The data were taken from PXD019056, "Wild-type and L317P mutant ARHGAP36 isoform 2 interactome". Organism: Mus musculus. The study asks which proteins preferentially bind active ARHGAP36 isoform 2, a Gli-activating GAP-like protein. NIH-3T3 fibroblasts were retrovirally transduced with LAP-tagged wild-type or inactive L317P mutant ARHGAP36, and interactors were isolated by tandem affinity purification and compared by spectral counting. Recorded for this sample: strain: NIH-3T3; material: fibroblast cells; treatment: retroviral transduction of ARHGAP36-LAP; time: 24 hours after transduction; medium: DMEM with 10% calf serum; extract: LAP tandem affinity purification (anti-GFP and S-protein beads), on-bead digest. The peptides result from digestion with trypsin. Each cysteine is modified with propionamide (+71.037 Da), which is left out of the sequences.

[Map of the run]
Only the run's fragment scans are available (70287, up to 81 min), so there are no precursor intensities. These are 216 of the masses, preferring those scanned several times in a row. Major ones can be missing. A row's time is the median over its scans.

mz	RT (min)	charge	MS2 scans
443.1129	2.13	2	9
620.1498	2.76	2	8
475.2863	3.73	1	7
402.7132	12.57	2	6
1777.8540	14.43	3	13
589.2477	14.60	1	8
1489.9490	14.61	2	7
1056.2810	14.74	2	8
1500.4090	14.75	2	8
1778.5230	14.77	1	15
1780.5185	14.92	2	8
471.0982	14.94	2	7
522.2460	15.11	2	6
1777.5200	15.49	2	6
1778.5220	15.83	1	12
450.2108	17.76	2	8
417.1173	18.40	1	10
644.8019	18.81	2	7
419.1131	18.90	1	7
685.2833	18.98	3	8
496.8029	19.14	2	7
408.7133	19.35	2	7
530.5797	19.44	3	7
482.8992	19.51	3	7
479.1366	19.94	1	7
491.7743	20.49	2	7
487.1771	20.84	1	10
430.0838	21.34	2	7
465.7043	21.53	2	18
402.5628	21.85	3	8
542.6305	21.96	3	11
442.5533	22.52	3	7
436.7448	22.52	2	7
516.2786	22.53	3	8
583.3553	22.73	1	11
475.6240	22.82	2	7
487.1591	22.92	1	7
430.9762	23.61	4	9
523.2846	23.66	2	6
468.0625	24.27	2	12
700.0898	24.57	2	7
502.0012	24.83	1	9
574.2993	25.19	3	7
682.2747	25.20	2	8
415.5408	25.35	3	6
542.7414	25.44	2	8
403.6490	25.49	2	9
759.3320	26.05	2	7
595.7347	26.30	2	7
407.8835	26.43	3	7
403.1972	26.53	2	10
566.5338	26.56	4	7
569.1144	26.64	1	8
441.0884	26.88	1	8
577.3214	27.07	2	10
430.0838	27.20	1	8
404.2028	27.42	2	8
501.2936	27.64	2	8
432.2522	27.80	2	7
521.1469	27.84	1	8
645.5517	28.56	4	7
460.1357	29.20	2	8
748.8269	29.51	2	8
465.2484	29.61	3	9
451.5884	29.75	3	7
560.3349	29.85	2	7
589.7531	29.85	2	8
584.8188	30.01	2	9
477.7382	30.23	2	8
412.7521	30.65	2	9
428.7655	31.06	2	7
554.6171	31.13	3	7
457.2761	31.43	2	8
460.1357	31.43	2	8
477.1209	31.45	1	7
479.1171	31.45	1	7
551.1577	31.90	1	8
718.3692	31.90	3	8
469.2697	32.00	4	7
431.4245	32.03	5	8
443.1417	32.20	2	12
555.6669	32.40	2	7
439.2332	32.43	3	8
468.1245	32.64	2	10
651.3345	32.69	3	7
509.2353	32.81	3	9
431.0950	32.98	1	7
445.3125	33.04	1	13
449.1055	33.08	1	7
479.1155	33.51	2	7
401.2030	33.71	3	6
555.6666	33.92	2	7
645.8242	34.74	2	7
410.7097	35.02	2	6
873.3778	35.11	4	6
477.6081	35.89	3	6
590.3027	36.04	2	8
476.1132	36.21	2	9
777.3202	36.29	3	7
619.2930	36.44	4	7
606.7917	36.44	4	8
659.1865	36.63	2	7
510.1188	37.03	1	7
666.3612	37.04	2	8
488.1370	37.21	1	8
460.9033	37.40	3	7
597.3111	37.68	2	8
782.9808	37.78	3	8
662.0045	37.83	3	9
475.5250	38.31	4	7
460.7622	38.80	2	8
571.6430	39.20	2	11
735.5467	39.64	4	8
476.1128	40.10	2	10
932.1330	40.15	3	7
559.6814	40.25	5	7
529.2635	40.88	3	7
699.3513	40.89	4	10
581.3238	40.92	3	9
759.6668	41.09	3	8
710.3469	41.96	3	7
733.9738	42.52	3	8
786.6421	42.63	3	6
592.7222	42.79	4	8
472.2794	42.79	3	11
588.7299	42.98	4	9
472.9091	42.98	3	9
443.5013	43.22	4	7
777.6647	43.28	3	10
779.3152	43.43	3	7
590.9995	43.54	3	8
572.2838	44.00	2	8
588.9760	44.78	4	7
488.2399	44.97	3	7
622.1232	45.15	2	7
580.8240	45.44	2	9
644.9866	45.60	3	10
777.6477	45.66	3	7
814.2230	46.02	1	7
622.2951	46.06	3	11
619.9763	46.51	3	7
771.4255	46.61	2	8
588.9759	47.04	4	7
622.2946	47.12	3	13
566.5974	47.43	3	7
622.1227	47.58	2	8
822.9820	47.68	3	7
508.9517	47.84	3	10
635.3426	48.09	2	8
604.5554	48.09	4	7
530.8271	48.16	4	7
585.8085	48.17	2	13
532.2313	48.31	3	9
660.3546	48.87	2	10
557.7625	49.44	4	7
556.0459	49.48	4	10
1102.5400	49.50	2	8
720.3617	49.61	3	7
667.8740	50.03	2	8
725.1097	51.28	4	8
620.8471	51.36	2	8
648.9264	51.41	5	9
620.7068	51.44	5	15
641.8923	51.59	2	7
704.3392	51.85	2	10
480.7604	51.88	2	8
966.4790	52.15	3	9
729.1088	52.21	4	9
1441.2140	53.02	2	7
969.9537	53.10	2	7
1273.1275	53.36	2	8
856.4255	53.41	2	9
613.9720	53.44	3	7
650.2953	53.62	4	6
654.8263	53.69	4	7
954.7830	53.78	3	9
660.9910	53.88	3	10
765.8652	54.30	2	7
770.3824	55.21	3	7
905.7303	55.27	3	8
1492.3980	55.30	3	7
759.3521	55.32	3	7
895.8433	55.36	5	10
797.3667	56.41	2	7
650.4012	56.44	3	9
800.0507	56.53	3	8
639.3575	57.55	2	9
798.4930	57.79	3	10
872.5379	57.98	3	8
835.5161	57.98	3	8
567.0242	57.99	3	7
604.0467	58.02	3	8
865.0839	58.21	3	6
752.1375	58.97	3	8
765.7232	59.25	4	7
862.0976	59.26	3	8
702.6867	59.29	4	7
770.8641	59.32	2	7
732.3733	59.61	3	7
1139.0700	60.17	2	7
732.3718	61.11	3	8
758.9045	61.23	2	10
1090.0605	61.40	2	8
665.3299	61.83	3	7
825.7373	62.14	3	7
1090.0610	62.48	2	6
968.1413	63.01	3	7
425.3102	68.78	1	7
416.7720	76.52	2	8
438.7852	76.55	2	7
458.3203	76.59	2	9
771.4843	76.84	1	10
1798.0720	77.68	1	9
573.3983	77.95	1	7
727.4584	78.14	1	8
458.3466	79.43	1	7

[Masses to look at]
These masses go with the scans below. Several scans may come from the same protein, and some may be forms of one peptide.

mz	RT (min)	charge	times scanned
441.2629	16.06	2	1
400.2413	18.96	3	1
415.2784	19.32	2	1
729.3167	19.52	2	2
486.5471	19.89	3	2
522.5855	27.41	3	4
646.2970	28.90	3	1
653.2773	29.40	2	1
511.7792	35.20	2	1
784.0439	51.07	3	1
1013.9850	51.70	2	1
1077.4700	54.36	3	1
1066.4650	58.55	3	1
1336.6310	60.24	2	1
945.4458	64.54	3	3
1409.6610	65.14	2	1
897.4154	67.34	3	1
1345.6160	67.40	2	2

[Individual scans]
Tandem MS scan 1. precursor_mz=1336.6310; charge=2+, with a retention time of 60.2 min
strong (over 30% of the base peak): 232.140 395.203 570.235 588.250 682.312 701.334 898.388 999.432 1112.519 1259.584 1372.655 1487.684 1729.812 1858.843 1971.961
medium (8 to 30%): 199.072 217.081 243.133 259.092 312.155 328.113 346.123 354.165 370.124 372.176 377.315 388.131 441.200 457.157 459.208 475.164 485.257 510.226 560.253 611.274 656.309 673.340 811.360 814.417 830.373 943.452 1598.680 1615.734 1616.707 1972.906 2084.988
Labelled peaks: y9 at 999.432, y3 at 395.203, y8 at 898.388, y10 at 1112.519, b5 at 588.250, b6 at 701.334, y11 at 1259.584, y16 at 1858.843, y15 at 1729.812, y6 at 682.312, y2 at 232.140, y13 at 1487.684, y12 at 1372.655, b5-H2O at 570.235, y4 at 510.226, b17-H2O at 1972.906, y5 at 611.274, internal-SEEE at 475.164, internal-EE at 259.092, b4 at 459.208, b8 at 943.452, y14 at 1615.734, internal-SEE at 346.123, y7 at 811.360, b3-H2O at 312.155, internal-EEE at 388.131, internal-EEI at 372.176, y18 at 2084.988, internal-EEE-H2O at 370.124, internal-SE-H2O at 199.072, internal-EI at 243.133, internal-EEIL at 485.257, a5 at 560.253, a6 at 673.340, b7 at 814.417, b4-H2O at 441.200, internal-SE at 217.081, internal-EEI-H2O at 354.165, internal-SEE-H2O at 328.113
Hits:
* LSEEEILENQDLFLTSEATDYGR, confident

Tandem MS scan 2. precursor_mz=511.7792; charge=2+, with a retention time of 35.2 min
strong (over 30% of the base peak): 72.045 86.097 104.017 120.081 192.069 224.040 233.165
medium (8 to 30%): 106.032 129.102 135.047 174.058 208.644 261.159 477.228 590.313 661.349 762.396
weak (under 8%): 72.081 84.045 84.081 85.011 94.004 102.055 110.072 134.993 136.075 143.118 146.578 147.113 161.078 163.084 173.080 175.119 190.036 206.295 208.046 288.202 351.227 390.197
Labelled peaks: imm F at 120.081, a2 at 233.165, imm L/I at 86.097, y7 at 762.396, y6 at 661.349, b2 at 261.159, y1-H2O at 129.102, y5 at 590.313, y4 at 477.228, imm E at 102.055, y3 at 390.197, imm E-H2O at 84.045, imm K-NH3 at 84.081, y1 at 147.113
Hits:
* FLTALSNEK, confident

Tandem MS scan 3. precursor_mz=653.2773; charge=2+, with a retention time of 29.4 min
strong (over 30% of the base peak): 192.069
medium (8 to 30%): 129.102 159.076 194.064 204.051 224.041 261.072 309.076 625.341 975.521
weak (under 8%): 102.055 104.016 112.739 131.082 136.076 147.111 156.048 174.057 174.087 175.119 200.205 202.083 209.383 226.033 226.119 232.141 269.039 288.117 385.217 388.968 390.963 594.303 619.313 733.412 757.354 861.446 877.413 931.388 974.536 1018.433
Labelled peaks: b2 at 159.076, a2 at 131.082, y6 at 757.354, y5 at 594.303, y8 at 1018.433, y2 at 232.141, y1 at 175.119, imm Y at 136.076, b3 at 288.117, imm E at 102.055
Hits:
* SAESCYSQFGR, fairly confident

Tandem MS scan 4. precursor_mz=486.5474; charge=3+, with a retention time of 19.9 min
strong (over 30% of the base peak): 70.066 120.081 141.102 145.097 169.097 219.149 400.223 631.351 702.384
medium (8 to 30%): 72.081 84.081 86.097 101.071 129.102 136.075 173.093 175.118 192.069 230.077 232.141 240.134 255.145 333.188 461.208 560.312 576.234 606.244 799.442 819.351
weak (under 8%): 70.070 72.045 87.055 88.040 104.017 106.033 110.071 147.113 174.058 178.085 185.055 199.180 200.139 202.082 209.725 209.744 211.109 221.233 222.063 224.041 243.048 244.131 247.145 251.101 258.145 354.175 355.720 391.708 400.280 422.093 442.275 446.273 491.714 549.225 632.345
Labelled peaks: imm F at 120.081, a2 at 219.149, imm V at 72.081, y2 at 232.141, imm Y at 136.075, imm K-NH3 at 84.081, y1 at 175.118, a3 at 333.188, y5 at 576.234, y10^2 at 606.244, y4 at 461.208, y7 at 819.351, y8^2 at 491.714, b2 at 247.145, y9^2 at 549.225, imm N at 87.055, imm D at 88.040
Hits:
* FVNDYDKDNDGR, confident
Further peaks fit a co-eluting peptide: TAPAANLASR, charge 2, m/z 486.27; its peaks: b2 at 173.093, y4 at 446.273, y5 at 560.312, y6 at 631.351, y7 at 702.384, y8 at 799.442

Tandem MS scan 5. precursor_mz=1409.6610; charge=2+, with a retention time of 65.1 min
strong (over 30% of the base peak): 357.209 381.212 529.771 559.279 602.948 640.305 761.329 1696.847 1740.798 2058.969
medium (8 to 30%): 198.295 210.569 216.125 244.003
Labelled peaks: b7 at 761.329, y5 at 640.305, b5 at 559.279, y3 at 381.212, b3 at 357.209, y14 at 1740.798
Hits:
* KIDSDSDGFLTENELSQWIQMSFK, fairly confident

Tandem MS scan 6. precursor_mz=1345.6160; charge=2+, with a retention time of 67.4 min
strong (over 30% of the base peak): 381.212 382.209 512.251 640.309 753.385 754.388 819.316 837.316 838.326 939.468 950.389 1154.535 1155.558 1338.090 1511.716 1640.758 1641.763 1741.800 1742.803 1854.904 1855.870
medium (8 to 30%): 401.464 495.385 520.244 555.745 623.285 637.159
Labelled peaks: y3 at 381.212, y5 at 640.309, y7 at 939.468, b8 M+1 at 838.326, b8 at 837.316, y4 at 512.251, y6 at 753.385, b8-H2O at 819.316, b9 at 950.389, y5-NH3 at 623.285
Hits:
* IDSDSDGFLTENELSQWIQMSFK, fairly confident

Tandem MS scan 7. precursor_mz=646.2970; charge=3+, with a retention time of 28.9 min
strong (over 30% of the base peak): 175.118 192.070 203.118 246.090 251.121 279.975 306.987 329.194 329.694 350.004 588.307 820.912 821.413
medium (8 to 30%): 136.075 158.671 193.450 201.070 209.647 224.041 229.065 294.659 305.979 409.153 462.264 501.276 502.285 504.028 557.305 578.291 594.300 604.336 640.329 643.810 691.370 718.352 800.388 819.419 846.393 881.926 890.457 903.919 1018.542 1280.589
Labelled peaks: y1 at 175.118, b2 at 246.090, y10 at 890.457, y9 at 819.419, y7 at 691.370, y16^2 at 846.393, b3 at 409.153, y4 at 462.264, y6 at 604.336, y12^2 at 578.291, b2-NH3 at 229.065, imm Y at 136.075
Hits:
* MNYMQNHQAGASAASLSR, confident

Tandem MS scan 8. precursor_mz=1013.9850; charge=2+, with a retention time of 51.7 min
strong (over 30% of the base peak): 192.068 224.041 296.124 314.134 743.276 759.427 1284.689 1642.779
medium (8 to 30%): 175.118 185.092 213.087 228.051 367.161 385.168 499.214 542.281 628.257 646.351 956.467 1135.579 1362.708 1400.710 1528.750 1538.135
Labelled peaks: y10 at 1284.689, b7 at 743.276, y6 at 759.427, y13 at 1642.779, b3 at 314.134, b3-H2O at 296.124, b4-H2O at 367.161, y1 at 175.118, b6 at 628.257, y16^2 at 956.467, b4 at 385.168, b5 at 499.214, y5 at 646.351, y12 at 1528.750, a2 at 185.092, b2 at 213.087
Hits:
* DPTANEDPEWILVEKDR, confident

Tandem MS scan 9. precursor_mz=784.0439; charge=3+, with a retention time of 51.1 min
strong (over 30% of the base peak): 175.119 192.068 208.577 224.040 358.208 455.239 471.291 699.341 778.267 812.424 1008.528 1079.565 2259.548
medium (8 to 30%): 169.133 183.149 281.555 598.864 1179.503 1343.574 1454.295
Labelled peaks: y3 at 358.208, b7 at 812.424, b6 at 699.341, y4 at 471.291, b8^2 at 455.239, y10 at 1179.503
Hits:
* TSRPQELPVYSDDFEDLPNK, fairly confident

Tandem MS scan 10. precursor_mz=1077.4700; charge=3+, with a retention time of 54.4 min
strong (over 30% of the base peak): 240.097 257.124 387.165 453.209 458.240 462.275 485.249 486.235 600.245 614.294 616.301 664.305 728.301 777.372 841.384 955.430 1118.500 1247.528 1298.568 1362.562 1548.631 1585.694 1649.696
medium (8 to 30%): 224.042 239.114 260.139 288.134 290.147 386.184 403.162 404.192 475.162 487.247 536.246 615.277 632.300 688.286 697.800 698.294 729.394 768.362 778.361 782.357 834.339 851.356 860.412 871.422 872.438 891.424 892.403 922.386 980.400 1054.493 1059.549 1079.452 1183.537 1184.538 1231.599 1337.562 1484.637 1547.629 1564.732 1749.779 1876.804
Labelled peaks: y5 at 728.301, b3-NH3 at 387.165, y10 at 1362.562, y12 at 1649.696, y7 at 955.430, b2 at 257.124, b4-NH3 at 486.235, y9 at 1247.528, y8 at 1118.500, b2-NH3 at 240.097, y5-CH4SO at 664.305, y11 at 1548.631, y3 at 453.209, y4 at 600.245, y6 at 841.384, y12-CH4SO at 1585.694, internal-AVTW at 458.240, b5-H2O at 614.294, y10-CH4SO at 1298.568, b4-H2O at 485.249, b2-H2O at 239.114, b5-NH3 at 615.277, internal-TW at 288.134, y11-CH4SO at 1484.637, b3 at 404.192, internal-TWD at 403.162, y8-CH4SO at 1054.493, y2 at 290.147, b11-NH3 at 1337.562, y4-CH4SO at 536.246, y7-CH4SO at 891.424, internal-TW-CO at 260.139, b3-H2O at 386.184, b5 at 632.300, y9-CH4SO M+1 at 1184.538, y9-CH4SO at 1183.537, y15 at 1876.804, b12-NH3^2 at 697.800, b14-H2O^2 at 782.357
Hits:
* QQFVEYDKNSDGAVTWDEYNIQM(+15.99)YDR, confident

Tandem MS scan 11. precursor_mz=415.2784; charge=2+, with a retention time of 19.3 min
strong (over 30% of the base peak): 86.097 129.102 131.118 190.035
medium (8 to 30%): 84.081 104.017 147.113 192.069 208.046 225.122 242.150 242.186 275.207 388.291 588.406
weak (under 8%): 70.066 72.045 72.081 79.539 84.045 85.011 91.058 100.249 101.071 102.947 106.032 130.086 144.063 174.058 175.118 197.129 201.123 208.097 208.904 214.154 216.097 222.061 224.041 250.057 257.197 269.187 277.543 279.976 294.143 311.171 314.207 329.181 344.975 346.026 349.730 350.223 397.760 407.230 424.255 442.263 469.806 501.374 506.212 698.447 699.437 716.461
Labelled peaks: imm L/I at 86.097, y1-H2O at 129.102, y5 at 588.406, b2 at 242.150, y2 at 275.207, y1 at 147.113, b2-NH3 at 225.122, internal-IK at 242.186, imm K-NH3 at 84.081, y3 at 388.291, y6-NH3^2 at 350.223, internal-SI at 201.123, y1-NH3 at 130.086, y6-NH3 at 699.437, b3 at 329.181, y2-H2O at 257.197, y6-H2O^2 at 349.730, b4-H2O at 424.255, y4 at 501.374, internal-SII at 314.207, y6 at 716.461, b3-H2O at 311.171, imm Q at 101.071, a2 at 214.154, y6-H2O at 698.447, internal-QS at 216.097, b4 at 442.263, imm Q-NH3 at 84.045
Hits:
* LQSIIKK, confident

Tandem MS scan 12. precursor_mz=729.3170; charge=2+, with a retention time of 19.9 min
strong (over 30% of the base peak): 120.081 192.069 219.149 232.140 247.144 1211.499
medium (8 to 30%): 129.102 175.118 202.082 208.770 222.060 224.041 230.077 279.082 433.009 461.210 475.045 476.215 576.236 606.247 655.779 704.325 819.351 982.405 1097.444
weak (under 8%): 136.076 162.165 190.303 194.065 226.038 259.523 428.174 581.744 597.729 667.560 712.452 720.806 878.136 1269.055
The same neutral mass as scan 4, in a different charge state and at about the same time. Recurring here: that scan's b2, y1, y2, y4, y5, y7 and y10^2.
Labelled peaks: a2 at 219.149, y2 at 232.140, imm F at 120.081, b2 at 247.144, y10 at 1211.499, y6 at 704.325, y10^2 at 606.247, y7 at 819.351, y5 at 576.236, y4 at 461.210, y11^2 at 655.779, y9 at 1097.444, y8 at 982.405, y1 at 175.118, b4 at 476.215, internal-ND at 230.077, internal-ND-CO at 202.082, y10-NH3^2 at 597.729, p-NH3^2 at 720.806, imm Y at 136.076
Hits:
* FVNDYDKDNDGR, confident

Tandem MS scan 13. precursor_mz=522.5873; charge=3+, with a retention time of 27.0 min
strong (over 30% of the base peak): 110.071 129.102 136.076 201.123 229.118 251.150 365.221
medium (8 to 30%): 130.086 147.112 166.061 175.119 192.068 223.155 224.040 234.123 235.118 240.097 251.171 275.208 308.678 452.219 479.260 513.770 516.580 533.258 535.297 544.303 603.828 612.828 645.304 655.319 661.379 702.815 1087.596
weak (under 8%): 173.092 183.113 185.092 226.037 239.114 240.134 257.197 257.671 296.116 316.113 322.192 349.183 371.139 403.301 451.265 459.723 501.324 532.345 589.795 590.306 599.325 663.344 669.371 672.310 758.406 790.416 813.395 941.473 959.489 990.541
Labelled peaks: y9^2 at 533.258, p-H2O^3 at 516.580, y1 at 175.119, y11^2 at 655.319, b2-NH3 at 240.097, y10^2 at 589.795, b3-NH3 at 371.139, y3 at 349.183, y8^2 at 459.723, b2-H2O at 239.114, y7-H2O at 813.395
Hits:
* QQMIFSNRPDSSR, fairly confident
Further peaks fit a co-eluting peptide: DLLHPSLEEEKKK, charge 3, m/z 522.62; its peaks: y1 at 147.112, b2 at 229.118, y2 at 275.208, y3 at 403.301, b4 at 479.260, y4 at 532.345, b6 at 663.344, y8 at 990.541, y9 at 1087.596

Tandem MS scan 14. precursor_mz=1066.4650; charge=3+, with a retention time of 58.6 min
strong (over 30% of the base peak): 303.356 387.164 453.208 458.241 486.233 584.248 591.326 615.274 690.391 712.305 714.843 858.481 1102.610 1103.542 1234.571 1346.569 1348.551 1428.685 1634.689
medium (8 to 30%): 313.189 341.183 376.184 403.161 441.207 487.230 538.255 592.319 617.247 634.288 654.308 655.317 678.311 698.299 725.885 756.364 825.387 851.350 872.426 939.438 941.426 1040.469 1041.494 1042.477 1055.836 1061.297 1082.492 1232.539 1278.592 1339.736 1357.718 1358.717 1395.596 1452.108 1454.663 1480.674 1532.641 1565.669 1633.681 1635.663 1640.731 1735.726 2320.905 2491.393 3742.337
Labelled peaks: b3 at 387.164, y5 at 712.305, b4 at 486.233, y4 at 584.248, y10 at 1346.569, b5 at 615.274, y12 M+1 at 1634.689, y3 at 453.208, a4 at 458.241, y11 at 1532.641, y12 at 1633.681, y7 at 939.438, y6 at 825.387, internal-TWD at 403.161, internal-NIQM at 487.230, internal-FVE at 376.184
Hits:
* (-17.03)-QQFVEYDKNSDGAVTWDEYNIQMYDR, fairly confident

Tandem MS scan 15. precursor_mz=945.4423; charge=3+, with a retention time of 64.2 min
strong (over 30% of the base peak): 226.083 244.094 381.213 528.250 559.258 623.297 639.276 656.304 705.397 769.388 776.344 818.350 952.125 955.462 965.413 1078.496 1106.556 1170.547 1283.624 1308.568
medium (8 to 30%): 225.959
Labelled peaks: y5 at 656.304, b10 at 1078.496, y6 at 769.388, b9 at 965.413, y9 at 1170.547, y7 at 955.462, y3 at 381.213, b14^2 at 776.344, y9-CH4SO at 1106.556, internal-EN-H2O at 226.083, y4 at 528.250, y10 at 1283.624, y5-NH3 at 639.276, b8 at 818.350, internal-EN at 244.094
Hits:
* KIDSDSDGFLTENELSQWIQM(+15.99)SFK, fairly confident

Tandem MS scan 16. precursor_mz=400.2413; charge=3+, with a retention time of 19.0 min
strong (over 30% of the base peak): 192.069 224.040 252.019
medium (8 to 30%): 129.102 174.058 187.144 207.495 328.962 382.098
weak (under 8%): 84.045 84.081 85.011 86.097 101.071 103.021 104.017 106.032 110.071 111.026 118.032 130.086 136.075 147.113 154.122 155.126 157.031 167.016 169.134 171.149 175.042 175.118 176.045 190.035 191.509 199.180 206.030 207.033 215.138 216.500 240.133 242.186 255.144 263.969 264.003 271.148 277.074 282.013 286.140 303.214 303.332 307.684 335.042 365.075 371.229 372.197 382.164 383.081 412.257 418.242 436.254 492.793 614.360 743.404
Labelled peaks: a2 at 187.144, y2 at 303.214, imm L/I at 86.097, y5 at 614.360, imm K-NH3 at 84.081, y1 at 175.118, b2 at 215.138, y6 at 743.404, y3 at 418.242, y7^2 at 436.254, y5^2 at 307.684, y8^2 at 492.793, imm E-H2O at 84.045
Hits:
* TLIKEPVDKR, fairly confident

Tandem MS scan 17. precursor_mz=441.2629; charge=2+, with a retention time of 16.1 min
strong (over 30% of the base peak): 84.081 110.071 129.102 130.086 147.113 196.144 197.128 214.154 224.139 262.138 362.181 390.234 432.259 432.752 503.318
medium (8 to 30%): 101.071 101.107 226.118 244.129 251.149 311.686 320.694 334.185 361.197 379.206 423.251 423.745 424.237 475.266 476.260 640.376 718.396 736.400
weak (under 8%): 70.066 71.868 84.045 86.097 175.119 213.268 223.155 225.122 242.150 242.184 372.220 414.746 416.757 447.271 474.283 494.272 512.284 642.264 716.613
Labelled peaks: y1-H2O at 129.102, imm K-NH3 at 84.081, p-NH3^2 at 432.752, p-H2O^2 at 432.259, b3-NH3 at 362.181, y1 at 147.113, imm H at 110.071, y2 at 262.138, b2-H2O at 224.139, a2 at 214.154, y4 at 503.318, y3 at 390.234, y1-NH3 at 130.086, y5 at 640.376, internal-LH at 251.149, y5^2 at 320.694, y5-H2O^2 at 311.686, b3-H2O at 361.197, y2-H2O at 244.129, b4-NH3 at 475.266, b3 at 379.206, a1 at 101.071, imm K at 101.107, imm L/I at 86.097, y3-H2O at 372.220, internal-LK at 242.184, b4-H2O at 474.283, b2 at 242.150, internal-LH-CO at 223.155, b2-NH3 at 225.122, internal-HLKD at 494.272, imm Q-NH3 at 84.045
Hits:
* QLHLKDK, confident

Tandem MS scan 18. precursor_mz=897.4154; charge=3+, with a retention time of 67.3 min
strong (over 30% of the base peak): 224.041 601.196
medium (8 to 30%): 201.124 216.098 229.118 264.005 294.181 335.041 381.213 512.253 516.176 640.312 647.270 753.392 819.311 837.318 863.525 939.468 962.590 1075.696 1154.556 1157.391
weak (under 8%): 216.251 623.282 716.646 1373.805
Same neutral mass as scan 6, in a different charge state and at about the same time. Shared peaks include that scan's b8, y3, y4, y5, y6 and y7.
Labelled peaks: y9 at 1154.556, y6 at 753.392, y5 at 640.312, y4 at 512.253, y7 at 939.468, y3 at 381.213, internal-SQ at 216.098, b2 at 229.118, y2 at 294.181, a2 at 201.124, b8 at 837.318, b8-H2O at 819.311, y5-NH3 at 623.282
Hits:
* IDSDSDGFLTENELSQWIQMSFK, fairly confident

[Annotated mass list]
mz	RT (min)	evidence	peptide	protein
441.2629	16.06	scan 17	QLHLKDK	Rcn2
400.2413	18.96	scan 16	TLIKEPVDKR	Setd2
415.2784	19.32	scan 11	LQSIIKK	Rcn2 (or a close relative)
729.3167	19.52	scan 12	FVNDYDKDNDGR	Rcn2
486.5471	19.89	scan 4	FVNDYDKDNDGR	Rcn2
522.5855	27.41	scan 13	QQMIFSNRPDSSR	Setd2
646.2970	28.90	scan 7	MNYMQNHQAGASAASLSR	Chd8
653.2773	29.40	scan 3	SAESCYSQFGR	Setd2
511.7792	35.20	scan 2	FLTALSNEK	Setd2
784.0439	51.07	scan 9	TSRPQELPVYSDDFEDLPNK	Setd2
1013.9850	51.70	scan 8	DPTANEDPEWILVEKDR	Rcn2
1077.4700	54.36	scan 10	QQFVEYDKNSDGAVTWDEYNIQM(+15.99)YDR	Rcn2
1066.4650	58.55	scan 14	(-17.03)-QQFVEYDKNSDGAVTWDEYNIQMYDR	Rcn2
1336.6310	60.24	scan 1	LSEEEILENQDLFLTSEATDYGR	Rcn2
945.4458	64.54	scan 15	KIDSDSDGFLTENELSQWIQM(+15.99)SFK	Rcn2
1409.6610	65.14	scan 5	KIDSDSDGFLTENELSQWIQMSFK	Rcn2
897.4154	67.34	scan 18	IDSDSDGFLTENELSQWIQMSFK	Rcn2
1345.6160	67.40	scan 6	IDSDSDGFLTENELSQWIQMSFK	Rcn2

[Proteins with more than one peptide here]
- Scans 1, 4, 5, 6, 8, 10, 11, 12, 14, 15, 17 and 18: 8 peptides of Reticulocalbin-2 (Rcn2, Q8BP92). These scans cover residues 69-98, 107-132, 152-158, 221-249 and 286-308 of its 320 residues. 1 of the peptides could also come from a close relative.
- Scans 2, 3, 9, 13 and 16: 5 peptides of Histone-lysine N-methyltransferase SETD2 (Setd2, E9Q5F9). These scans cover residues 89-97, 772-781, 1115-1125, 1168-1187 and 1190-1202 of its 2537 residues.